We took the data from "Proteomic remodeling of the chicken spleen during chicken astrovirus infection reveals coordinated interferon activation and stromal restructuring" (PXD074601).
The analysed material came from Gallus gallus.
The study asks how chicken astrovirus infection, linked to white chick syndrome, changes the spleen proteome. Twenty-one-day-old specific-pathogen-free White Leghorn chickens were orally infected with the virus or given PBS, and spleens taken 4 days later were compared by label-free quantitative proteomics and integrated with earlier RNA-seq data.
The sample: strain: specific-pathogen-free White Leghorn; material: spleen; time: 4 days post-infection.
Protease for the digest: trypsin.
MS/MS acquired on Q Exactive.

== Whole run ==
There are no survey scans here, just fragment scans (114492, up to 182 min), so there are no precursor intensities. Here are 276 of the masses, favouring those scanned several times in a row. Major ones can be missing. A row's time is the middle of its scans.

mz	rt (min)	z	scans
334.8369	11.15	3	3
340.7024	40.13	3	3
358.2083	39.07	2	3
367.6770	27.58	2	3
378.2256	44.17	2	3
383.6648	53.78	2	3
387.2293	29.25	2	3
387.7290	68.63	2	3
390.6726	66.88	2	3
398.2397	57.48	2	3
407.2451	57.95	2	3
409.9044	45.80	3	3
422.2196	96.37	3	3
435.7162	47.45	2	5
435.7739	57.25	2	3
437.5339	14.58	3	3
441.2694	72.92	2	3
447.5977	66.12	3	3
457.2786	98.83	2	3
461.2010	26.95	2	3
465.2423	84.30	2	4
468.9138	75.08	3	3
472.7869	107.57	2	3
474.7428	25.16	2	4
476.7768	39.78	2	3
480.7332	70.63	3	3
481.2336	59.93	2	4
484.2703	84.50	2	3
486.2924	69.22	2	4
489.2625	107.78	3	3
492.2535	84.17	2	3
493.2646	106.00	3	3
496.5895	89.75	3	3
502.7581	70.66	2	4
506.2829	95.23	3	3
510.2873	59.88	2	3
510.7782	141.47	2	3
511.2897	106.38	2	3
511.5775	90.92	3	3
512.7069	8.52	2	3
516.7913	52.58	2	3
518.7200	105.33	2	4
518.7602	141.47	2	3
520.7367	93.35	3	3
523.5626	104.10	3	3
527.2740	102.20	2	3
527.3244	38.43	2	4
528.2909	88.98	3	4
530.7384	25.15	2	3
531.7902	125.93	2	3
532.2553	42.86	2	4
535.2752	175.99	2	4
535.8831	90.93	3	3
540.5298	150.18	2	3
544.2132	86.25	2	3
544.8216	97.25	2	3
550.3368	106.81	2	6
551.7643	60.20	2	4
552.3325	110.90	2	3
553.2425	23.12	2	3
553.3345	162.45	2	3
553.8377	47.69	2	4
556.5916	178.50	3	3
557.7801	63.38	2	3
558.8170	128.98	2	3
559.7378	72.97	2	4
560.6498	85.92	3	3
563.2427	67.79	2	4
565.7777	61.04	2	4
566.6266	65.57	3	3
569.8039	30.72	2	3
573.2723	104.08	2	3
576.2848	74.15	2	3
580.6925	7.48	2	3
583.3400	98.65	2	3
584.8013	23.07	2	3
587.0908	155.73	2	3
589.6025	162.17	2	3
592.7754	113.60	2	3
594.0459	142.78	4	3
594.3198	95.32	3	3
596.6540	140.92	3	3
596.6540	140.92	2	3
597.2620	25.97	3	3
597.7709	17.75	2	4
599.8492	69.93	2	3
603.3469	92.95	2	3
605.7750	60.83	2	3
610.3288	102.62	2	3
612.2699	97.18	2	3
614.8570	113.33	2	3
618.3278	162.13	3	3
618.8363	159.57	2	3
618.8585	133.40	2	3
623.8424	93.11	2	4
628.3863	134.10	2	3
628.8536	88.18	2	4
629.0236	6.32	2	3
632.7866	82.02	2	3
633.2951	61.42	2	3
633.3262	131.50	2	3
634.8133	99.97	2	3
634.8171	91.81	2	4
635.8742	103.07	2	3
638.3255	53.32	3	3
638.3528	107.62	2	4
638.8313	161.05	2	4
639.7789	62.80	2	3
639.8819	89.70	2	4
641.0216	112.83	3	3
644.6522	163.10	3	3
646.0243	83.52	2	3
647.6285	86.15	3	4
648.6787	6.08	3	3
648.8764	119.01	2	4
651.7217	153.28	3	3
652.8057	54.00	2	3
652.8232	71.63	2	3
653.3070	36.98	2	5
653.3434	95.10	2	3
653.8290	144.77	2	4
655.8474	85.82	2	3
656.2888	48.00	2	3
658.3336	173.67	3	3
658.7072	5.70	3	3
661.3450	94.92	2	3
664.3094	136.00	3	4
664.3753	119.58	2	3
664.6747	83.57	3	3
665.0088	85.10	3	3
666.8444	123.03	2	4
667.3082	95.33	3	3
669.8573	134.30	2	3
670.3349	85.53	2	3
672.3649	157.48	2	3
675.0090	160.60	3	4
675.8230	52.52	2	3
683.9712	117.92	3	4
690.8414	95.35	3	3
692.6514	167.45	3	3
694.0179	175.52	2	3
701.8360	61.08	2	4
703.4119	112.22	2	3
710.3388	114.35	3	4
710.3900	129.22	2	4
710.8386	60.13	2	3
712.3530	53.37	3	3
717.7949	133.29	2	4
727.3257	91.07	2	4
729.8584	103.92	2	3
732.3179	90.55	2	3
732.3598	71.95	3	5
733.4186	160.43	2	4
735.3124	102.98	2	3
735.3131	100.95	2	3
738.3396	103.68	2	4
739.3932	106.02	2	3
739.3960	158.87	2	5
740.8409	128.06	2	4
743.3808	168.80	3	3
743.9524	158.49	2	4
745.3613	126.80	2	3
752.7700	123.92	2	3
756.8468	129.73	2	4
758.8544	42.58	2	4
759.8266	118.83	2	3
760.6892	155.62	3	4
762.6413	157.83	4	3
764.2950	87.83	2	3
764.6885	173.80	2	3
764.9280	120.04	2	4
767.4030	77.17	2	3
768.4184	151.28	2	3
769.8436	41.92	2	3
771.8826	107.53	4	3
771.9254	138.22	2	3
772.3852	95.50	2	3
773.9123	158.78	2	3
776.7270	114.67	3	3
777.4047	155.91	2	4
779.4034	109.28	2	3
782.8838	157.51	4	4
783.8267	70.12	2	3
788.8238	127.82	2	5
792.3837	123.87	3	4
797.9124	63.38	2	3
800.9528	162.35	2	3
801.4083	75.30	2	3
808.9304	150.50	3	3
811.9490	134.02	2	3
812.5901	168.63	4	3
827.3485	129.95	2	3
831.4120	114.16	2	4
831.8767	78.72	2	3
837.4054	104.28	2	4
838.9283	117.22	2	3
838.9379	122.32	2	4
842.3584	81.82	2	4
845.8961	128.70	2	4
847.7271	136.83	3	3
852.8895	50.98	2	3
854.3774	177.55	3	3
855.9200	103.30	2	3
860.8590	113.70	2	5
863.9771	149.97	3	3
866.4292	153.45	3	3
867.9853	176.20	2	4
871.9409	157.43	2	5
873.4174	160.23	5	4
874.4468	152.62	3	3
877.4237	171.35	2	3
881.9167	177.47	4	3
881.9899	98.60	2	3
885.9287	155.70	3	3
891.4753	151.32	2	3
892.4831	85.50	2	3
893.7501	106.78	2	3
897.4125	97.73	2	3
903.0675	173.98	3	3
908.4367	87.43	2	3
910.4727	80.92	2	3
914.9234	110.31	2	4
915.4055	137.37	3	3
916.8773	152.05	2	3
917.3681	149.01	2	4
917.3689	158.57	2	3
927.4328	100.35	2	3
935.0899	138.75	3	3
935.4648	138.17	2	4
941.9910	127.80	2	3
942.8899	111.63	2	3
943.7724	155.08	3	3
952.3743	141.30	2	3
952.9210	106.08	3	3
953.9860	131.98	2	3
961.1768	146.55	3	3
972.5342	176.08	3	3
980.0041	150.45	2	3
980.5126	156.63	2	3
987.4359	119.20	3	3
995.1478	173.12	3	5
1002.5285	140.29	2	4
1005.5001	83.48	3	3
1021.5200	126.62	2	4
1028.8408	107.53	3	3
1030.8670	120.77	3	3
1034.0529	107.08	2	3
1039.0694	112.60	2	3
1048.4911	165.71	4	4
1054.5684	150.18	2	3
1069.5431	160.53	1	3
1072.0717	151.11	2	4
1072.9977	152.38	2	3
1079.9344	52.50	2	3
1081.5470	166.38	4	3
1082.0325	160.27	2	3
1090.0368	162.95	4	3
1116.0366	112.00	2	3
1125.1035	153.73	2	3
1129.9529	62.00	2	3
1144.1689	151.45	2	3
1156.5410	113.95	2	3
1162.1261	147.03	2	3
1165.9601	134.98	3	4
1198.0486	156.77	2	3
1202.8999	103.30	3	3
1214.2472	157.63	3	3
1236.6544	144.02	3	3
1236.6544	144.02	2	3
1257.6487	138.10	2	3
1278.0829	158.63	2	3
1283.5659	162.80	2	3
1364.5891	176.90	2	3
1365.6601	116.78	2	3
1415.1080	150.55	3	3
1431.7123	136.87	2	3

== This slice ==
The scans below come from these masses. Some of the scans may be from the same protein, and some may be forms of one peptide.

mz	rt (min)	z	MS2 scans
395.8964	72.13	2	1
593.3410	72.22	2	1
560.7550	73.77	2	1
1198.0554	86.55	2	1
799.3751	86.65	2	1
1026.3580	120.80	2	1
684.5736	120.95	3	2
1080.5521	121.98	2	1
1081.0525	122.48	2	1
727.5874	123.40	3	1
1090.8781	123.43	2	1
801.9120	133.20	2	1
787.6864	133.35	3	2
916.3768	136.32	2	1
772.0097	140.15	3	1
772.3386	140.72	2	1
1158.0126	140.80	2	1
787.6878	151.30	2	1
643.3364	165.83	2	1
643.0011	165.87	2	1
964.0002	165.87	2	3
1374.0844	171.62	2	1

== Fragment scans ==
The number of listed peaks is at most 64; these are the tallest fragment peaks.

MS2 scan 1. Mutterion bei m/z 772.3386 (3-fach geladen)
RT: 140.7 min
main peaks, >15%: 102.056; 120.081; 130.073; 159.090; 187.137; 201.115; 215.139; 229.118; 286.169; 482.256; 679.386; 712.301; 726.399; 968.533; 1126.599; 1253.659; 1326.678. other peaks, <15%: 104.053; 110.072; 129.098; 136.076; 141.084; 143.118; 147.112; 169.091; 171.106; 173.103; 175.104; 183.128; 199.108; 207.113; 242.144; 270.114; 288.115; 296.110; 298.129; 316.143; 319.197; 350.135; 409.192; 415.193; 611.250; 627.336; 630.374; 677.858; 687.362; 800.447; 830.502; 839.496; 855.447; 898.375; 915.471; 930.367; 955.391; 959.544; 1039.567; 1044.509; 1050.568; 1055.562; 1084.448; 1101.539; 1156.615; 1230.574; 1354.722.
Annotated peaks: [(147.112, "y1 +K"), (296.110, "y2 +C(+45.99)"), (409.192, "y3 +L"), (611.250, "y5 +SD"), (712.301, "y6 +T"), (898.375, "y7 +W"), (955.391, "y8 +G"), (1084.448, "y9 +E"), (242.144, "b4^2"), (687.362, "b6 +GF"), (800.447, "b7 +I"), (915.471, "b8 +D"), (1044.509, "b9 +E"), (1101.539, "b10 +G"), (1230.574, "b11 +E"), (102.056, "immonium E"), (110.072, "immonium H"), (120.081, "immonium F"), (159.090, "immonium W")]
Leading candidate: FVVHGFIDEGEEGWTSDLC(+45.99)K selected as M+1 (prob. 90%)
Source protein: Triacylglycerol lipase (PNLIPRP1, A0A8V0ZJ81)

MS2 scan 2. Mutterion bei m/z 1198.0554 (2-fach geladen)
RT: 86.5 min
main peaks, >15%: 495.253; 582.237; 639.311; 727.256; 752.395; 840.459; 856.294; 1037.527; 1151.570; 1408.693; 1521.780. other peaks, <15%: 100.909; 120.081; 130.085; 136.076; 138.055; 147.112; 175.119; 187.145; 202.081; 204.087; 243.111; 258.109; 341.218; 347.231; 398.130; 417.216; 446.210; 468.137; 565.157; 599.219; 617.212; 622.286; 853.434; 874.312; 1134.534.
Annotated peaks: [(147.112, "y1 +K"), (495.253, "y4 +SNF"), (639.311, "y6 +GS"), (752.395, "y7 +I"), (853.434, "y8 +T"), (1037.527, "y10 +PS"), (1151.570, "y11 +N"), (1408.693, "y14 +SAV"), (1521.780, "y15 +I"), (617.212, "b6"), (874.312, "b8 +QE"), (130.085, "y1-NH3"), (622.286, "y6-NH3"), (1134.534, "y11-NH3"), (398.130, "b4-H2O"), (727.256, "b7-H2O"), (856.294, "b8-H2O"), (202.081, "int. NS"), (258.109, "int. QE"), (120.081, "immonium F")]
Leading candidate: EN(+0.98)GNSNQEISAVNPSTIGSSNFK (prob. 70%); else ENGN(+0.98)SNQEISAVNPSTIGSSNFK (prob. 15%); else none of these (prob. 15%)
Source protein: Triacylglycerol lipase (PNLIPRP1, A0A8V0ZJ81)

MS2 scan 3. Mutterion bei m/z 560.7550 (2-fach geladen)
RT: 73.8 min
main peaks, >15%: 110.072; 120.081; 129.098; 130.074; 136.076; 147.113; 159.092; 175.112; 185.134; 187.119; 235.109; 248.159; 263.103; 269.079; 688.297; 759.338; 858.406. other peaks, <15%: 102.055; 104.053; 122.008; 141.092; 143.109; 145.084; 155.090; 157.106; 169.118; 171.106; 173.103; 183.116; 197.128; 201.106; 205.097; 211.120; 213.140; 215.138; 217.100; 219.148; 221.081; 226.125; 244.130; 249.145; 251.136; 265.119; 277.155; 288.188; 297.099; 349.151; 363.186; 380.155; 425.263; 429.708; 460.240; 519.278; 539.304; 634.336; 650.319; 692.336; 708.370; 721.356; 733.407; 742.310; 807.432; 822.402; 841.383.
Annotated peaks: [(425.263, "y3 +HLR"), (539.304, "y4 +N"), (688.297, "y5 +C(+45.99)"), (759.338, "y6 +A"), (858.406, "y7 +V"), (429.708, "y7^2"), (263.103, "b2 +DF"), (742.310, "y6-NH3"), (841.383, "y7-NH3"), (235.109, "a2"), (110.072, "immonium H"), (120.081, "immonium F")]
Leading candidate: DFVAC(+45.99)NHLR (prob. 99%)
Source protein: Triacylglycerol lipase (PNLIPRP1, A0A8V0ZJ81)

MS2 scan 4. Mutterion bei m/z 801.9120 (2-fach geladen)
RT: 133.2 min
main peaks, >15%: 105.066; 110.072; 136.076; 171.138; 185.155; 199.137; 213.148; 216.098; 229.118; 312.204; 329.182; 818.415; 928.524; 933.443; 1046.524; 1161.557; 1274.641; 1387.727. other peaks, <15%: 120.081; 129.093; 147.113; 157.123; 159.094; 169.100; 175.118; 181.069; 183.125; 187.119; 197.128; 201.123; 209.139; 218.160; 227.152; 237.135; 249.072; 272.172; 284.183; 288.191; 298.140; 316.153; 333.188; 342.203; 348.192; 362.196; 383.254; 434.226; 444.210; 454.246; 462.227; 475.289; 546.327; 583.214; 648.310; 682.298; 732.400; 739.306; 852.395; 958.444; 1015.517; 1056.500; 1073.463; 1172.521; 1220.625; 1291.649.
Annotated peaks: [(175.118, "y1 +R"), (333.188, "y3 +GT"), (462.227, "y4 +E"), (648.310, "y5 +W"), (818.415, "y7 +GI"), (933.443, "y8 +D"), (1046.524, "y9 +L"), (1161.557, "y10 +D"), (1274.641, "y11 +I"), (1387.727, "y12 +I"), (216.098, "b2 +SQ"), (329.182, "b3 +I"), (342.203, "int. IID"), (159.094, "immonium W")]
Leading candidate: SQIIDLDGIWEGTR (prob. 99%)
Source protein: Triacylglycerol lipase (PNLIPRP1, A0A8V0ZJ81)

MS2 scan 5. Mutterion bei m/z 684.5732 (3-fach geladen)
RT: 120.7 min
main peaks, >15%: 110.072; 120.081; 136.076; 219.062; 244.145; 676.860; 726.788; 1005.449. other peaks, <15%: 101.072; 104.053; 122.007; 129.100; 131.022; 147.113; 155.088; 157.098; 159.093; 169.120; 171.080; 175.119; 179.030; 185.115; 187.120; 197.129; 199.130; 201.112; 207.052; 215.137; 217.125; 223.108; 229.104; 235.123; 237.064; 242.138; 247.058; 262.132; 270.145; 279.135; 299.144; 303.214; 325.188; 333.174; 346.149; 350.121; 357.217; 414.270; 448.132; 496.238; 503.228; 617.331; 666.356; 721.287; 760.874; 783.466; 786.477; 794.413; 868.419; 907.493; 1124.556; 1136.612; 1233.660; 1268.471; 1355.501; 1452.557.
Annotated peaks: [(147.113, "y1 +K"), (333.174, "y3 +AD"), (496.238, "y4 +Y"), (1005.449, "y9"), (503.228, "y9^2"), (1268.471, "y12 +GGC(+45.99)"), (1355.501, "y13 +S"), (1452.557, "y14 +P"), (726.788, "y14^2"), (179.030, "a2"), (448.132, "int. PSGGC(+45.99)"), (104.053, "immonium M"), (110.072, "immonium H"), (120.081, "immonium F"), (136.076, "immonium Y")]
Leading candidate: GC(+45.99)FPC(+45.99)PSGGC(+45.99)PSMGHYADK (prob. 90%)
Source protein: Triacylglycerol lipase (PNLIPRP1, A0A8V0ZJ81)

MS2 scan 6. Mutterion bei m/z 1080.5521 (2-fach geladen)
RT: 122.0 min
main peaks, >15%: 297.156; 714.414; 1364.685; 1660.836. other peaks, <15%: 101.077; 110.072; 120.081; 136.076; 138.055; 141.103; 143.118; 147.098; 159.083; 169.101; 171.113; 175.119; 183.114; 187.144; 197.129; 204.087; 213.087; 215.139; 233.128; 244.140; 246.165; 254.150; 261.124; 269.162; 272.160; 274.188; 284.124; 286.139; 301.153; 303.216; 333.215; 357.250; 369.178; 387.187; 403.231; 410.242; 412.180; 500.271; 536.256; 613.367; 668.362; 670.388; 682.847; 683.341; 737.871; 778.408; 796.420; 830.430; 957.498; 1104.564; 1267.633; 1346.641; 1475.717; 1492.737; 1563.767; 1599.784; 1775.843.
Annotated peaks: [(175.119, "y1 +R"), (274.188, "y2 +V"), (403.231, "y3 +E"), (613.367, "y5 +PI"), (714.414, "y6 +T"), (957.498, "y8 +QD"), (1104.564, "y9 +F"), (1267.633, "y10 +Y"), (1364.685, "y11 +P"), (682.847, "y11^2"), (1492.737, "y12 +Q"), (1563.767, "y13 +A"), (1660.836, "y14 +P"), (1775.843, "y15 +D"), (215.139, "b2 +IT"), (272.160, "b3 +G"), (500.271, "b5 +LD"), (668.362, "b7 +PA"), (796.420, "b8 +Q"), (1475.717, "y12-NH3"), (737.871, "y12-H2O^2"), (197.129, "b2-H2O"), (254.150, "b3-H2O"), (778.408, "b8-H2O"), (187.144, "a2"), (143.118, "int. GL-CO"), (171.113, "int. GL"), (213.087, "int. DP"), (233.128, "int. PY-CO"), (261.124, "int. PY"), (284.124, "int. DPA"), (286.139, "int. GLD"), (297.156, "int. PAQ"), (387.187, "int. TGLD"), (412.180, "int. DPAQ"), (120.081, "immonium F"), (136.076, "immonium Y")]
Leading candidate: ITGLDPAQPYFQDTPIEVR (prob. 99%)
Source protein: Triacylglycerol lipase (PNLIPRP1, A0A8V0ZJ81)

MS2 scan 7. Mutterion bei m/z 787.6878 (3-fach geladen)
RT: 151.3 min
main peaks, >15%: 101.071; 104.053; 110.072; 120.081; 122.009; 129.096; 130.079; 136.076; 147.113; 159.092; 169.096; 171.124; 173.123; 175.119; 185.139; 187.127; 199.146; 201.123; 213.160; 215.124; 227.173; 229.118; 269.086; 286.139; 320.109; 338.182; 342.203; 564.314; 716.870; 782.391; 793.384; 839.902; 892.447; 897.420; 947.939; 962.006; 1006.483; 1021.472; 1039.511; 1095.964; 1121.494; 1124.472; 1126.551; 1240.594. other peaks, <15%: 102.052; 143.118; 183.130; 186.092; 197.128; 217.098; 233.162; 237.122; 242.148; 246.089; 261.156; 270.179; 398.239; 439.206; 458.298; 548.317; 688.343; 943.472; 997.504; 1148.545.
Annotated peaks: [(175.119, "y1 +R"), (338.182, "y2 +Y"), (548.317, "y4 +PI"), (716.870, "y12^2"), (782.391, "y13^2 +M"), (839.902, "y14^2 +D"), (897.420, "y15^2 +D"), (947.939, "y16^2 +T"), (1021.472, "y17^2 +F"), (1095.964, "y18^2 +C(+45.99)"), (1124.472, "y19^2 +G"), (320.109, "b3 +LGC(+45.99)"), (143.118, "a2"), (104.053, "immonium M"), (120.081, "immonium F"), (136.076, "immonium Y"), (159.092, "immonium W")]
Leading candidate: LGC(+45.99)FTDDMPWSGTAERPIYR (prob. 99%)
Source protein: Triacylglycerol lipase (PNLIPRP1, A0A8V0ZJ81)

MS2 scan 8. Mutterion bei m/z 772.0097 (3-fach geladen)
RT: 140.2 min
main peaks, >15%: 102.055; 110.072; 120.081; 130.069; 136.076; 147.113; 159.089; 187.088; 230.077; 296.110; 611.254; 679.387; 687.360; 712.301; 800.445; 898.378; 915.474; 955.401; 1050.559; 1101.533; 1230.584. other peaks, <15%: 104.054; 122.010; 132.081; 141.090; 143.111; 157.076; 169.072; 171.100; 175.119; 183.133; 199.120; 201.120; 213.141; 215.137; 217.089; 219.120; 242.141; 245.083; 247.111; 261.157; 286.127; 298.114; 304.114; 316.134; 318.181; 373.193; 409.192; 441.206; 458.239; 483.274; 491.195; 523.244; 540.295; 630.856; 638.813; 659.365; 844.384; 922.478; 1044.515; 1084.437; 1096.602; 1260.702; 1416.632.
Annotated peaks: [(147.113, "y1 +K"), (296.110, "y2 +C(+45.99)"), (409.192, "y3 +L"), (611.254, "y5 +SD"), (712.301, "y6 +T"), (898.378, "y7 +W"), (955.401, "y8 +G"), (1084.437, "y9 +E"), (483.274, "b4"), (242.141, "b4^2"), (540.295, "b5 +G"), (687.360, "b6 +F"), (800.445, "b7 +I"), (915.474, "b8 +D"), (458.239, "b8^2"), (1044.515, "b9 +E"), (1101.533, "b10 +G"), (1230.584, "b11 +E"), (1416.632, "b13 +EG"), (659.365, "a6"), (261.157, "int. FI"), (304.114, "int. TSD"), (318.181, "int. GFI"), (102.055, "immonium E"), (110.072, "immonium H"), (120.081, "immonium F"), (159.089, "immonium W")]
Leading candidate: FVVHGFIDEGEEGWTSDLC(+45.99)K (prob. 99%)
Source protein: Triacylglycerol lipase (PNLIPRP1, A0A8V0ZJ81)

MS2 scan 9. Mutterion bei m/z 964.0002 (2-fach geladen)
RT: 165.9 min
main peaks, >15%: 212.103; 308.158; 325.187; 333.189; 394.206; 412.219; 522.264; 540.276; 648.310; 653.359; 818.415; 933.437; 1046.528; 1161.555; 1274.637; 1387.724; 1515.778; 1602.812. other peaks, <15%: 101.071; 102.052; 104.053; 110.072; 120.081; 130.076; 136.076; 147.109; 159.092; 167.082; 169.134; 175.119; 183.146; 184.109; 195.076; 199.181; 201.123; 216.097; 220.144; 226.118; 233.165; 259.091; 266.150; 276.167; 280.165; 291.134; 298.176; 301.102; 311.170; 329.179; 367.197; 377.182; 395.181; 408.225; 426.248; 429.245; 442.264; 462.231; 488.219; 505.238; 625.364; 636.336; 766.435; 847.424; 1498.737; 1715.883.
Against scan 4, the neutral mass is about 324.18 Da heavier. Shared peaks include scan 4's y4, y5, y7, y8, y9, y10, y11 and y12. Shifted by that mass: scan 4's b2 to 540.276 (b5 here), b3 to 653.359 (b6 here).
Annotated peaks: [(175.119, "y1 +R"), (276.167, "y2 +T"), (333.189, "y3 +G"), (462.231, "y4 +E"), (648.310, "y5 +W"), (818.415, "y7 +GI"), (933.437, "y8 +D"), (1046.528, "y9 +L"), (1161.555, "y10 +D"), (1274.637, "y11 +I"), (1387.724, "y12 +I"), (1515.778, "y13 +Q"), (1602.812, "y14 +S"), (1715.883, "y15 +L"), (212.103, "b2 +NP"), (325.187, "b3 +L"), (412.219, "b4 +S"), (540.276, "b5 +Q"), (653.359, "b6 +I"), (195.076, "b2-NH3"), (308.158, "b3-NH3"), (394.206, "b4-H2O"), (522.264, "b5-H2O"), (636.336, "b6-NH3"), (184.109, "a2"), (625.364, "a6"), (201.123, "int. LS"), (216.097, "int. SQ"), (280.165, "int. PLS-H2O"), (298.176, "int. PLS"), (311.170, "int. LSQ-H2O"), (329.179, "int. LSQ"), (442.264, "int. LSQI"), (101.071, "immonium Q"), (159.092, "immonium W")]
Leading candidate: NPLSQIIDLDGIWEGTR (prob. 99%)
Source protein: Triacylglycerol lipase (PNLIPRP1, A0A8V0ZJ81)

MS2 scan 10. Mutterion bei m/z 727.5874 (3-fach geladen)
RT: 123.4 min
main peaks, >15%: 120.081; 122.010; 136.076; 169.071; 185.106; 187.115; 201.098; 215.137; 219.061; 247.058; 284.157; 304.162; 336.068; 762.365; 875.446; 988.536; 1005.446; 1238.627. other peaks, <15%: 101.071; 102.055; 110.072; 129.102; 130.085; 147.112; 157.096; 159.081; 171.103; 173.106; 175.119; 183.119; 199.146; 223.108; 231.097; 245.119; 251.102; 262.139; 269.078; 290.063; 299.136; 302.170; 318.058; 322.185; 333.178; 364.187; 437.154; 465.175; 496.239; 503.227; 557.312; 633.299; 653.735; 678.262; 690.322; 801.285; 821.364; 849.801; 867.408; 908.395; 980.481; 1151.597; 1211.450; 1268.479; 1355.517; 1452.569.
Relative to scan 5, this peptide measures about 129.04 Da heavier. Shared peaks include that scan's y1, y3, y4, y9, y9^2, y12, y13 and y14.
Annotated peaks: [(147.112, "y1 +K"), (262.139, "y2 +D"), (333.178, "y3 +A"), (496.239, "y4 +Y"), (633.299, "y5 +H"), (690.322, "y6 +G"), (821.364, "y7 +M"), (908.395, "y8 +S"), (1005.446, "y9 +P"), (503.227, "y9^2"), (1211.450, "y11 +GC(+45.99)"), (1268.479, "y12 +G"), (1355.517, "y13 +S"), (678.262, "y13^2"), (1452.569, "y14 +P"), (801.285, "y15^2 +C(+45.99)"), (849.801, "y16^2 +P"), (336.068, "b3 +EGC(+45.99)"), (129.102, "y1-H2O"), (130.085, "y1-NH3"), (318.058, "b3-H2O"), (102.055, "a1"), (299.136, "int. PSGG"), (110.072, "immonium H"), (120.081, "immonium F"), (136.076, "immonium Y")]
Leading candidate: EGC(+45.99)FPC(+45.99)PSGGC(+45.99)PSMGHYADK (prob. 99%)
Source protein: Triacylglycerol lipase (PNLIPRP1, A0A8V0ZJ81)
Likely also present: TLSYIITELDER, 2+, precursor 726.88. Ions: y1 175.119, b2 215.137, b3 302.170, y2 304.162, y6 762.365, y7 875.446, y8 988.536, y9 1151.597, y10 1238.627

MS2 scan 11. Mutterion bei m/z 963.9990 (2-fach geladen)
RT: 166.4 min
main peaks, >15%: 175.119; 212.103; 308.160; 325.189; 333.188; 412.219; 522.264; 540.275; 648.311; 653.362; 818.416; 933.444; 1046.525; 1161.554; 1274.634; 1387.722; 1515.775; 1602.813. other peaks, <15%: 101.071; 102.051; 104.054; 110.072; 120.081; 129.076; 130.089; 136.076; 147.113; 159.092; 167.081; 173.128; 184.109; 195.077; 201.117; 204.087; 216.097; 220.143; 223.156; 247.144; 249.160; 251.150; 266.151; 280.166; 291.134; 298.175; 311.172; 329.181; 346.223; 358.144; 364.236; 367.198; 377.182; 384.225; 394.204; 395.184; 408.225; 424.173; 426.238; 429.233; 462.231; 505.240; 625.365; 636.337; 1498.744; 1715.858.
Same precursor as scan 9. Recurring here: that scan's y7, y8, y9, y10, y11, y12, y13 and y14.
Annotated peaks: [(175.119, "y1 +R"), (333.188, "y3 +GT"), (462.231, "y4 +E"), (648.311, "y5 +W"), (818.416, "y7 +GI"), (933.444, "y8 +D"), (1046.525, "y9 +L"), (1161.554, "y10 +D"), (1274.634, "y11 +I"), (1387.722, "y12 +I"), (1515.775, "y13 +Q"), (1602.813, "y14 +S"), (212.103, "b2 +NP"), (325.189, "b3 +L"), (412.219, "b4 +S"), (540.275, "b5 +Q"), (653.362, "b6 +I"), (1498.744, "y13-NH3"), (195.077, "b2-NH3"), (308.160, "b3-NH3"), (394.204, "b4-H2O"), (522.264, "b5-H2O"), (636.337, "b6-NH3"), (184.109, "a2"), (384.225, "a4"), (625.365, "a6"), (216.097, "int. SQ"), (280.166, "int. PLS-H2O"), (298.175, "int. PLS"), (311.172, "int. LSQ-H2O"), (329.181, "int. LSQ"), (426.238, "int. PLSQ"), (101.071, "immonium Q"), (159.092, "immonium W")]
Leading candidate: NPLSQIIDLDGIWEGTR (prob. 99%)
Source protein: Triacylglycerol lipase (PNLIPRP1, A0A8V0ZJ81)

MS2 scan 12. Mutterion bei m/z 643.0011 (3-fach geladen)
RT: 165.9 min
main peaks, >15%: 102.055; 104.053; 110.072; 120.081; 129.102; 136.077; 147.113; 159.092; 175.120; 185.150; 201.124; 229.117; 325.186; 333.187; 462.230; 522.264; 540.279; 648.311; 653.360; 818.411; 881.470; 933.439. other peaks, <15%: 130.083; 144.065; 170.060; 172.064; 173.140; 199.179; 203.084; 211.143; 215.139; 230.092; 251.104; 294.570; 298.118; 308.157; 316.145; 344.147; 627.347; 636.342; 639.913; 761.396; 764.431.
Same neutral mass as scan 11, in a different charge state. The peaks in common include that scan's b5, b6, y1, y3, y4, y5, y7 and y8.
Annotated peaks: [(175.120, "y1 +R"), (333.187, "y3 +GT"), (462.230, "y4 +E"), (648.311, "y5 +W"), (761.396, "y6 +I"), (818.411, "y7 +G"), (933.439, "y8 +D"), (325.186, "b3 +NPL"), (540.279, "b5 +SQ"), (653.360, "b6 +I"), (881.470, "b8 +ID"), (316.145, "y5-NH3^2"), (308.157, "b3-NH3"), (522.264, "b5-H2O"), (201.124, "int. LS"), (211.143, "int. PL"), (229.117, "int. ID"), (344.147, "int. DLD"), (102.055, "immonium E"), (159.092, "immonium W")]
Leading candidate: NPLSQIIDLDGIWEGTR (prob. 99%)
Source protein: Triacylglycerol lipase (PNLIPRP1, A0A8V0ZJ81)

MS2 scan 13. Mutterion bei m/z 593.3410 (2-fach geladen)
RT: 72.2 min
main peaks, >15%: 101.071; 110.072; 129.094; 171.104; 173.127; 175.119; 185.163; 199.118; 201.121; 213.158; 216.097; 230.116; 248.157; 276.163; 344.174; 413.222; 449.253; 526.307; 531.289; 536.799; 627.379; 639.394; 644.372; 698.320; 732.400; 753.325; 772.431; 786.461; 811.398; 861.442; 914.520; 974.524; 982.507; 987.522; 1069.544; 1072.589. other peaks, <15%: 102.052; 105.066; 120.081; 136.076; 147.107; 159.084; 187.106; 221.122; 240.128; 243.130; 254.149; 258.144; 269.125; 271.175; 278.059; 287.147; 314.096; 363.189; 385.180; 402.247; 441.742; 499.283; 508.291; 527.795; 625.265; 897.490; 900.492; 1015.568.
Annotated peaks: [(175.119, "y1 +R"), (276.163, "y2 +T"), (413.222, "y3 +H"), (526.307, "y4 +L"), (639.394, "y5 +L"), (786.461, "y6 +F"), (914.520, "y7 +Q"), (1015.568, "y8 +T"), (508.291, "y8^2"), (1072.589, "y9 +G"), (536.799, "y9^2"), (897.490, "y7-NH3"), (449.253, "y7-NH3^2"), (499.283, "y8-H2O^2"), (527.795, "y9-H2O^2"), (254.149, "b3-H2O"), (101.071, "immonium Q"), (110.072, "immonium H"), (120.081, "immonium F")]
Leading candidate: IGTQFLLHTR (prob. 99%)
Source protein: Triacylglycerol lipase (PNLIPRP1, A0A8V0ZJ81)

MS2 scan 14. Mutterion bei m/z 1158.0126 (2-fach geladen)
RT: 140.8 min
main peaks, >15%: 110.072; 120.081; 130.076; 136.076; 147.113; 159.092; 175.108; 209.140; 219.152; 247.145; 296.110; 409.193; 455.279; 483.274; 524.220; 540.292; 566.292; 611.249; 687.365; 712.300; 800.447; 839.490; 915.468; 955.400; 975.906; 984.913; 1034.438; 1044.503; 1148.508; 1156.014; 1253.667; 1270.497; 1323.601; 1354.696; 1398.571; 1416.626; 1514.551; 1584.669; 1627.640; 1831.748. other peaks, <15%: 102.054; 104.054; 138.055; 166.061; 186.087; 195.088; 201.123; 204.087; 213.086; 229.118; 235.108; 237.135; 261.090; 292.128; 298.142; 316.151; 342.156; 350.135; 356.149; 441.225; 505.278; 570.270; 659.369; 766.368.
Annotated peaks: [(147.113, "y1 +K"), (296.110, "y2 +C(+45.99)"), (409.193, "y3 +L"), (524.220, "y4 +D"), (611.249, "y5 +S"), (712.300, "y6 +T"), (955.400, "y8 +GW"), (1270.497, "y11 +GEE"), (1514.551, "y13 +DE"), (1627.640, "y14 +I"), (1831.748, "y16 +GF"), (984.913, "y17^2 +H"), (1034.438, "y18^2 +V"), (247.145, "b2 +FV"), (483.274, "b4 +VH"), (540.292, "b5 +G"), (687.365, "b6 +F"), (800.447, "b7 +I"), (915.468, "b8 +D"), (1044.503, "b9 +E"), (1416.626, "b13"), (975.906, "y17-H2O^2"), (219.152, "a2"), (455.279, "a4"), (659.369, "a6"), (1148.508, "precursor-H2O^2"), (195.088, "int. HG"), (201.123, "int. ID-CO"), (209.140, "int. VH-CO"), (229.118, "int. ID"), (237.135, "int. VH"), (316.151, "int. SDL"), (342.156, "int. HGF"), (441.225, "int. VHGF"), (102.054, "immonium E"), (110.072, "immonium H"), (120.081, "immonium F"), (159.092, "immonium W")]
Leading candidate: FVVHGFIDEGEEGWTSDLC(+45.99)K selected as M+1 (prob. 99%)
Source protein: Triacylglycerol lipase (PNLIPRP1, A0A8V0ZJ81)

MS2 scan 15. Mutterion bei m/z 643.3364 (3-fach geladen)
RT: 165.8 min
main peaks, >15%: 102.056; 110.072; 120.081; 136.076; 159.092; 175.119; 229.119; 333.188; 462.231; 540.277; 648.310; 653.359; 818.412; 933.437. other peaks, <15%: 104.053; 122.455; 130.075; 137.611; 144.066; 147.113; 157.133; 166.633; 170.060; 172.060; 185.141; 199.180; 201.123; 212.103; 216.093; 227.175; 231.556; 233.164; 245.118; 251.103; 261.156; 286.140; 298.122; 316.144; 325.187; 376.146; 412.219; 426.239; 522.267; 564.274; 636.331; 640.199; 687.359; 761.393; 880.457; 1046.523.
Annotated peaks: [(175.119, "y1 +R"), (333.188, "y3 +GT"), (462.231, "y4 +E"), (648.310, "y5 +W"), (761.393, "y6 +I"), (818.412, "y7 +G"), (933.437, "y8 +D"), (1046.523, "y9 +L"), (212.103, "b2 +NP"), (325.187, "b3 +L"), (412.219, "b4 +S"), (540.277, "b5 +Q"), (653.359, "b6 +I"), (130.075, "y2-NH3^2"), (316.144, "y5-NH3^2"), (522.267, "b5-H2O"), (636.331, "b6-NH3"), (199.180, "int. II-CO"), (201.123, "int. LS"), (227.175, "int. II"), (229.119, "int. ID"), (286.140, "int. LDG"), (102.056, "immonium E"), (159.092, "immonium W")]
Leading candidate: NPLSQIIDLDGIWEGTR selected as M+1 (prob. 99%)
Source protein: Triacylglycerol lipase (PNLIPRP1, A0A8V0ZJ81)

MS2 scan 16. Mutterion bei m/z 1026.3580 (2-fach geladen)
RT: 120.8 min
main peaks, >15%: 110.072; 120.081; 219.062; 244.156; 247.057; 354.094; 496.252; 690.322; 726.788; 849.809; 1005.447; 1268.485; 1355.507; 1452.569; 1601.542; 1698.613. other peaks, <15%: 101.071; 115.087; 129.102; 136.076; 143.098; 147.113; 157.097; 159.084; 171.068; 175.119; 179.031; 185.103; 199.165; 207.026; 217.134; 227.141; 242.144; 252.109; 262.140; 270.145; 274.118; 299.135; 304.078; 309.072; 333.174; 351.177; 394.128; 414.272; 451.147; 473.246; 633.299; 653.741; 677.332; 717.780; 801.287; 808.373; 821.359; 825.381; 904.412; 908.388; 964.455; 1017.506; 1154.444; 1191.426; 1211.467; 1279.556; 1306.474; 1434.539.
Same neutral mass as scan 5, at another charge and at about the same time. Shared peaks include scan 5's y1, y3, y9, y12, y13, y14 and y14^2.
Annotated peaks: [(147.113, "y1 +K"), (262.140, "y2 +D"), (333.174, "y3 +A"), (633.299, "y5 +HY"), (690.322, "y6 +G"), (821.359, "y7 +M"), (908.388, "y8 +S"), (1005.447, "y9 +P"), (1154.444, "y10 +C(+45.99)"), (1211.467, "y11 +G"), (1268.485, "y12 +G"), (1355.507, "y13 +S"), (1452.569, "y14 +P"), (726.788, "y14^2"), (801.287, "y15^2 +C(+45.99)"), (1698.613, "y16 +P"), (849.809, "y16^2"), (207.026, "b2 +GC(+45.99)"), (354.094, "b3 +F"), (451.147, "b4 +P"), (129.102, "y1-H2O"), (717.780, "y14-H2O^2"), (179.031, "a2"), (219.062, "int. PC(+45.99)-CO"), (247.057, "int. PC(+45.99)"), (299.135, "int. PSGG"), (304.078, "int. GC(+45.99)P"), (394.128, "int. C(+45.99)FP"), (110.072, "immonium H"), (120.081, "immonium F"), (136.076, "immonium Y")]
Leading candidate: GC(+45.99)FPC(+45.99)PSGGC(+45.99)PSMGHYADK (prob. 99%)
Source protein: Triacylglycerol lipase (PNLIPRP1, A0A8V0ZJ81)

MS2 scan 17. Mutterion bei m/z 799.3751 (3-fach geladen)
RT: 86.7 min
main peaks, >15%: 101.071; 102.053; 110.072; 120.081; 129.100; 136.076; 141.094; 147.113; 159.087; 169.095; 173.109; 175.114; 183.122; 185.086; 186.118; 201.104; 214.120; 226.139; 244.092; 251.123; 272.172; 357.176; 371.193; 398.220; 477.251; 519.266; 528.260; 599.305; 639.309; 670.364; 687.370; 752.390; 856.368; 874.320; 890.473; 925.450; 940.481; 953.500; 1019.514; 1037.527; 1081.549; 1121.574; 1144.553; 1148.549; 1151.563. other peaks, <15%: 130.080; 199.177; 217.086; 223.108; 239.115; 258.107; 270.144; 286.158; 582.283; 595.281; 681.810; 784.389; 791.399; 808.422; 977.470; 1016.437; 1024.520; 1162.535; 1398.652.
Annotated peaks: [(147.113, "y1 +K"), (582.283, "y5"), (639.309, "y6 +G"), (752.390, "y7 +I"), (940.481, "y9 +ST"), (1037.527, "y10 +P"), (519.266, "y10^2"), (1151.563, "y11 +N"), (244.092, "b2 +EN"), (874.320, "b8"), (477.251, "y4-H2O"), (1019.514, "y10-H2O"), (102.053, "a1"), (371.193, "int. QEI"), (101.071, "immonium Q"), (120.081, "immonium F")]
Leading candidate: ENGNSN(+0.98)QEISAVNPSTIGSSNFK selected as M+1 (prob. 30%); else ENGN(+0.98)SNQEISAVNPSTIGSSNFK selected as M+1 (prob. 25%); else EN(+0.98)GNSNQEISAVNPSTIGSSNFK selected as M+1 (prob. 20%); else ENGNSNQ(+0.98)EISAVNPSTIGSSNFK selected as M+1 (prob. 5%)
Source protein: Triacylglycerol lipase (PNLIPRP1, A0A8V0ZJ81)

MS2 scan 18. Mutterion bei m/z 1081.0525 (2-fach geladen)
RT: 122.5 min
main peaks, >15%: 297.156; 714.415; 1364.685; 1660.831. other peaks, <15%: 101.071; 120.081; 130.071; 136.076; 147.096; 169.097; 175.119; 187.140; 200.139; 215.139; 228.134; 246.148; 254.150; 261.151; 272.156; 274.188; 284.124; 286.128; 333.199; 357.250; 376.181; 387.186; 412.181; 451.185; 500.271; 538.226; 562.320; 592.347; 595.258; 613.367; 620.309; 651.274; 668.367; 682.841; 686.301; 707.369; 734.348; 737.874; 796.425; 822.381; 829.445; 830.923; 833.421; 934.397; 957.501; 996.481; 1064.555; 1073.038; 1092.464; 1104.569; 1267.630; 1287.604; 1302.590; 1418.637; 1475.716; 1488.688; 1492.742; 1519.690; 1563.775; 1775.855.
Annotated peaks: [(175.119, "y1 +R"), (274.188, "y2 +V"), (613.367, "y5 +PIE"), (714.415, "y6 +T"), (829.445, "y7 +D"), (957.501, "y8 +Q"), (1104.569, "y9 +F"), (1267.630, "y10 +Y"), (1364.685, "y11 +P"), (682.841, "y11^2"), (1492.742, "y12 +Q"), (1563.775, "y13 +A"), (1660.831, "y14 +P"), (830.923, "y14^2"), (1775.855, "y15 +D"), (215.139, "b2 +IT"), (500.271, "b5 +GLD"), (668.367, "b7 +PA"), (796.425, "b8 +Q"), (1475.716, "y12-NH3"), (737.874, "y12-H2O^2"), (254.150, "b3-H2O"), (169.097, "int. PA"), (284.124, "int. DPA"), (297.156, "int. PAQ"), (387.186, "int. TGLD"), (412.181, "int. DPAQ"), (651.274, "int. PYFQD"), (101.071, "immonium Q"), (120.081, "immonium F"), (136.076, "immonium Y")]
Leading candidate: ITGLDPAQPYFQDTPIEVR selected as M+1 (prob. 99%)
Source protein: Triacylglycerol lipase (PNLIPRP1, A0A8V0ZJ81)

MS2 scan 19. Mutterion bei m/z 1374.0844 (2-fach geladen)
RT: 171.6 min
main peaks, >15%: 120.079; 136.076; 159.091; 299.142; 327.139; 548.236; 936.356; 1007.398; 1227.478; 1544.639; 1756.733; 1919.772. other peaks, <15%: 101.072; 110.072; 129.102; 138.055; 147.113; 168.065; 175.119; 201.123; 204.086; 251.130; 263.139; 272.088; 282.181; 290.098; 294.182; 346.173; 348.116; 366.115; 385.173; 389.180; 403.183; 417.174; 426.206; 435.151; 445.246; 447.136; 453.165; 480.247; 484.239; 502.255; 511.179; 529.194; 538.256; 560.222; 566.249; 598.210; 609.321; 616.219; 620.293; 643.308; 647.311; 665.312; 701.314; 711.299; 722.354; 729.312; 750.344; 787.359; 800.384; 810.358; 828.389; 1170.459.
Annotated peaks: [(147.113, "y1 +K"), (294.182, "y2 +F"), (480.247, "y4 +DA"), (643.308, "y5 +Y"), (787.359, "y7 +GS"), (936.356, "y8 +C(+45.99)"), (1007.398, "y9 +A"), (1170.459, "y10 +Y"), (1227.478, "y11 +G"), (1544.639, "y14 +GFL"), (1756.733, "y16 +PD"), (1919.772, "y17 +Y"), (327.139, "b2 +YY"), (529.194, "b4 +SD"), (616.219, "b5 +S"), (729.312, "b6 +I"), (828.389, "b7 +V"), (129.102, "y1-H2O"), (511.179, "b4-H2O"), (598.210, "b5-H2O"), (711.299, "b6-H2O"), (810.358, "b7-H2O"), (299.142, "a2"), (701.314, "a6"), (800.384, "a7"), (201.123, "int. SI"), (263.139, "int. VY"), (272.088, "int. SDS-H2O"), (290.098, "int. SDS"), (403.183, "int. SDSI"), (417.174, "int. PDGF"), (453.165, "int. YSDS"), (120.079, "immonium F"), (136.076, "immonium Y")]
Leading candidate: YYSDSIVYPDGFLGYAC(+45.99)GSYDAFK (prob. 99%)
Source protein: Triacylglycerol lipase (PNLIPRP1, A0A8V0ZJ81)

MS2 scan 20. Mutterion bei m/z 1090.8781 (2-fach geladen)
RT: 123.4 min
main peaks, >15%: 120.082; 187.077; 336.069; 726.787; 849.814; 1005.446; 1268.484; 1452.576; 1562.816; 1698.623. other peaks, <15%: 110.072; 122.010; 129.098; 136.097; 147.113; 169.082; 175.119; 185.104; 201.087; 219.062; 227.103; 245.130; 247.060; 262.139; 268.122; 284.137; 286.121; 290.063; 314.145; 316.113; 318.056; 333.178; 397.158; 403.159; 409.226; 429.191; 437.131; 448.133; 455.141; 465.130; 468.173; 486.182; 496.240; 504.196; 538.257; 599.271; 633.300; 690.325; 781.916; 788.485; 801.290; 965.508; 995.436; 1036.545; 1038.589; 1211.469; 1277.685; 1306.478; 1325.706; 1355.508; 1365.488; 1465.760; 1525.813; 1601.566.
Same neutral mass as scan 10, in a different charge state and at about the same time. The peaks in common include scan 10's y6, y9, y11, y12, y13, y14, y15^2 and y16^2.
Annotated peaks: [(147.113, "y1 +K"), (262.139, "y2 +D"), (333.178, "y3 +A"), (496.240, "y4 +Y"), (633.300, "y5 +H"), (690.325, "y6 +G"), (1005.446, "y9 +PSM"), (1211.469, "y11 +GC(+45.99)"), (1268.484, "y12 +G"), (1355.508, "y13 +S"), (1452.576, "y14 +P"), (726.787, "y14^2"), (1601.566, "y15 +C(+45.99)"), (801.290, "y15^2"), (1698.623, "y16 +P"), (849.814, "y16^2"), (336.069, "b3 +EGC(+45.99)"), (318.056, "b3-H2O"), (465.130, "b4-H2O"), (219.062, "int. PC(+45.99)-CO"), (245.130, "int. FP"), (247.060, "int. PC(+45.99)"), (429.191, "int. GHYA"), (448.133, "int. PSGGC(+45.99)"), (110.072, "immonium H"), (120.082, "immonium F")]
Leading candidate: EGC(+45.99)FPC(+45.99)PSGGC(+45.99)PSMGHYADK (prob. 99%)
Source protein: Triacylglycerol lipase (PNLIPRP1, A0A8V0ZJ81)

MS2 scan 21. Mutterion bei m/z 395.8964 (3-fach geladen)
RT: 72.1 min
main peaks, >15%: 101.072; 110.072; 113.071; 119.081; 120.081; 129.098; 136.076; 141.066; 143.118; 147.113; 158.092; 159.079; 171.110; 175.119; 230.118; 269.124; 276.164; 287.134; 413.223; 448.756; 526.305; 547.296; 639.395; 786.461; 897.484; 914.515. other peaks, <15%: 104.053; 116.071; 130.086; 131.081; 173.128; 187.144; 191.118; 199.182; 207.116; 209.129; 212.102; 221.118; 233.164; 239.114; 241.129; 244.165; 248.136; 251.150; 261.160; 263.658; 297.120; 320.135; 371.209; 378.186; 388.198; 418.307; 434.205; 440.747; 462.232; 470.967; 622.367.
Same neutral mass as scan 13, in a different charge state and at about the same time. The peaks in common include that scan's y1, y2, y3, y4, y5, y6 and y7.
Annotated peaks: [(175.119, "y1 +R"), (276.164, "y2 +T"), (413.223, "y3 +H"), (207.116, "y3^2"), (526.305, "y4 +L"), (263.658, "y4^2"), (639.395, "y5 +L"), (786.461, "y6 +F"), (914.515, "y7 +Q"), (171.110, "b2 +IG"), (547.296, "b5 +TQF"), (158.092, "y1-NH3"), (622.367, "y5-NH3"), (897.484, "y7-NH3"), (448.756, "y7-H2O^2"), (143.118, "a2"), (244.165, "a3"), (233.164, "int. FL-CO"), (239.114, "int. HT"), (251.150, "int. LH"), (261.160, "int. FL"), (269.124, "int. GTQ-H2O"), (287.134, "int. GTQ"), (434.205, "int. GTQF"), (101.072, "immonium Q"), (110.072, "immonium H"), (120.081, "immonium F")]
Leading candidate: IGTQFLLHTR (prob. 99%)
Source protein: Triacylglycerol lipase (PNLIPRP1, A0A8V0ZJ81)

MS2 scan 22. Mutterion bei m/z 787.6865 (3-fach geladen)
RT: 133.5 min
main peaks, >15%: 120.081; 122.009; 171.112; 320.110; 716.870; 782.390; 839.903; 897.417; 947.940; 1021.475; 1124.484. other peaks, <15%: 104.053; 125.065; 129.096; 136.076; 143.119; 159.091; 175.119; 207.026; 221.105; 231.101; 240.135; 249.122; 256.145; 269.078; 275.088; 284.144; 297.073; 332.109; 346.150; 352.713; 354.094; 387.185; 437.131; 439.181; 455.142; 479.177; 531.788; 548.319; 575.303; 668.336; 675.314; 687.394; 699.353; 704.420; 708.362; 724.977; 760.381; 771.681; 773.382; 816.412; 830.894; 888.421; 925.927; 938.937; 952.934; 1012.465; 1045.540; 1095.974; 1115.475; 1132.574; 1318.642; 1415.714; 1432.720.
Same precursor as scan 7, but 18 min earlier. Recurring here: that scan's y12^2, y13^2, y14^2, y15^2, y16^2, y17^2, y18^2 and y19^2.
Annotated peaks: [(175.119, "y1 +R"), (548.319, "y4 +PIY"), (704.420, "y5 +R"), (352.713, "y5^2"), (531.788, "y9^2"), (575.303, "y10^2 +S"), (1432.720, "y12 +PW"), (716.870, "y12^2"), (782.390, "y13^2 +M"), (839.903, "y14^2 +D"), (897.417, "y15^2 +D"), (947.940, "y16^2 +T"), (1021.475, "y17^2 +F"), (1095.974, "y18^2 +C(+45.99)"), (1124.484, "y19^2 +G"), (171.112, "b2 +LG"), (320.110, "b3 +C(+45.99)"), (687.394, "y5-NH3"), (1045.540, "y9-NH3"), (1132.574, "y10-NH3"), (1318.642, "y11-NH3"), (1415.714, "y12-NH3"), (708.362, "y12-NH3^2"), (773.382, "y13-H2O^2"), (830.894, "y14-H2O^2"), (938.937, "y16-H2O^2"), (1012.465, "y17-H2O^2"), (1115.475, "y19-H2O^2"), (143.119, "a2"), (207.026, "int. GC(+45.99)"), (249.122, "int. FT"), (269.078, "int. C(+45.99)F-CO"), (297.073, "int. C(+45.99)F"), (332.109, "int. TDD"), (354.094, "int. GC(+45.99)F"), (455.142, "int. GC(+45.99)FT"), (479.177, "int. FTDD"), (104.053, "immonium M"), (120.081, "immonium F"), (136.076, "immonium Y"), (159.091, "immonium W")]
Leading candidate: LGC(+45.99)FTDDMPWSGTAERPIYR (prob. 99%)
Source protein: Triacylglycerol lipase (PNLIPRP1, A0A8V0ZJ81)

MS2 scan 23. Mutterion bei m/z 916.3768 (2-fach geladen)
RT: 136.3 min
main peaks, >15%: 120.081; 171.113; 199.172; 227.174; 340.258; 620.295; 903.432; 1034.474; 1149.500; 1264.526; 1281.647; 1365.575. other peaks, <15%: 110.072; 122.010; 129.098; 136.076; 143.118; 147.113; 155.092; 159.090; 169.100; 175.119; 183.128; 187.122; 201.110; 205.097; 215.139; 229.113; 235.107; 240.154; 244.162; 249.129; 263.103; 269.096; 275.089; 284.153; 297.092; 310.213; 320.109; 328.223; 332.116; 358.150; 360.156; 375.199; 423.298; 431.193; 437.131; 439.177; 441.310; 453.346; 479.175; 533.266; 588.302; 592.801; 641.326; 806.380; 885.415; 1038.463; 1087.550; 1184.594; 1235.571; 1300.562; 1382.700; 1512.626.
Against scan 22, the neutral mass is about 529.30 Da lighter. The peaks in common include that scan's b2, b3 and y1. Moved by the same mass: that scan's y12 to 903.432 (y8 here).
Annotated peaks: [(175.119, "y1 +R"), (375.199, "y3 +AE"), (533.266, "y5 +GT"), (620.295, "y6 +S"), (806.380, "y7 +W"), (903.432, "y8 +P"), (1034.474, "y9 +M"), (1149.500, "y10 +D"), (1264.526, "y11 +D"), (1365.575, "y12 +T"), (171.113, "b2 +LG"), (320.109, "b3 +C(+45.99)"), (885.415, "y8-H2O"), (143.118, "a2"), (479.175, "int. FTDD"), (120.081, "immonium F"), (159.090, "immonium W")]
Leading candidate: LGC(+45.99)FTDDMPWSGTAER (prob. 99%)
Source protein: Triacylglycerol lipase (PNLIPRP1, A0A8V0ZJ81)

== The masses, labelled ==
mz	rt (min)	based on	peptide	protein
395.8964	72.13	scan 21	IGTQFLLHTR	PNLIPRP1
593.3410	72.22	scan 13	IGTQFLLHTR	PNLIPRP1
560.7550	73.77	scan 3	DFVAC(+45.99)NHLR	PNLIPRP1
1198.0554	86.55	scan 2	EN(+0.98)GNSNQEISAVNPSTIGSSNFK (uncertain)	PNLIPRP1
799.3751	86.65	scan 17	ENGNSN(+0.98)QEISAVNPSTIGSSNFK selected as M+1 (uncertain)	PNLIPRP1
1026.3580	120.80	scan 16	GC(+45.99)FPC(+45.99)PSGGC(+45.99)PSMGHYADK	PNLIPRP1
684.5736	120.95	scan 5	GC(+45.99)FPC(+45.99)PSGGC(+45.99)PSMGHYADK	PNLIPRP1
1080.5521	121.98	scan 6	ITGLDPAQPYFQDTPIEVR	PNLIPRP1
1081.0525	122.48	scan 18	ITGLDPAQPYFQDTPIEVR selected as M+1	PNLIPRP1
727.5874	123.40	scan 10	EGC(+45.99)FPC(+45.99)PSGGC(+45.99)PSMGHYADK	PNLIPRP1
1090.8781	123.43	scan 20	EGC(+45.99)FPC(+45.99)PSGGC(+45.99)PSMGHYADK	PNLIPRP1
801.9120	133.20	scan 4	SQIIDLDGIWEGTR	PNLIPRP1
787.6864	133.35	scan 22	LGC(+45.99)FTDDMPWSGTAERPIYR	PNLIPRP1
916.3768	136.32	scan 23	LGC(+45.99)FTDDMPWSGTAER	PNLIPRP1
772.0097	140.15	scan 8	FVVHGFIDEGEEGWTSDLC(+45.99)K	PNLIPRP1
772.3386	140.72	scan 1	FVVHGFIDEGEEGWTSDLC(+45.99)K selected as M+1	PNLIPRP1
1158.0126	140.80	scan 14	FVVHGFIDEGEEGWTSDLC(+45.99)K selected as M+1	PNLIPRP1
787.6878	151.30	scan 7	LGC(+45.99)FTDDMPWSGTAERPIYR	PNLIPRP1
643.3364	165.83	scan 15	NPLSQIIDLDGIWEGTR selected as M+1	PNLIPRP1
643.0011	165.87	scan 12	NPLSQIIDLDGIWEGTR	PNLIPRP1
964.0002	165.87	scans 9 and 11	NPLSQIIDLDGIWEGTR	PNLIPRP1
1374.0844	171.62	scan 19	YYSDSIVYPDGFLGYAC(+45.99)GSYDAFK	PNLIPRP1

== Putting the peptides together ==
- Scans 1, 2, 3, 4, 5, 6, 7, 8, 9, 10, 11, 12, 13, 14, 15, 16, 17, 18, 19, 20, 21, 22 and 23: 12 peptides of Triacylglycerol lipase (PNLIPRP1, A0A8V0ZJ81). These scans cover residues 25-44, 52-84, 91-110, 190-208, 258-283 and 287-330 of its 467 residues.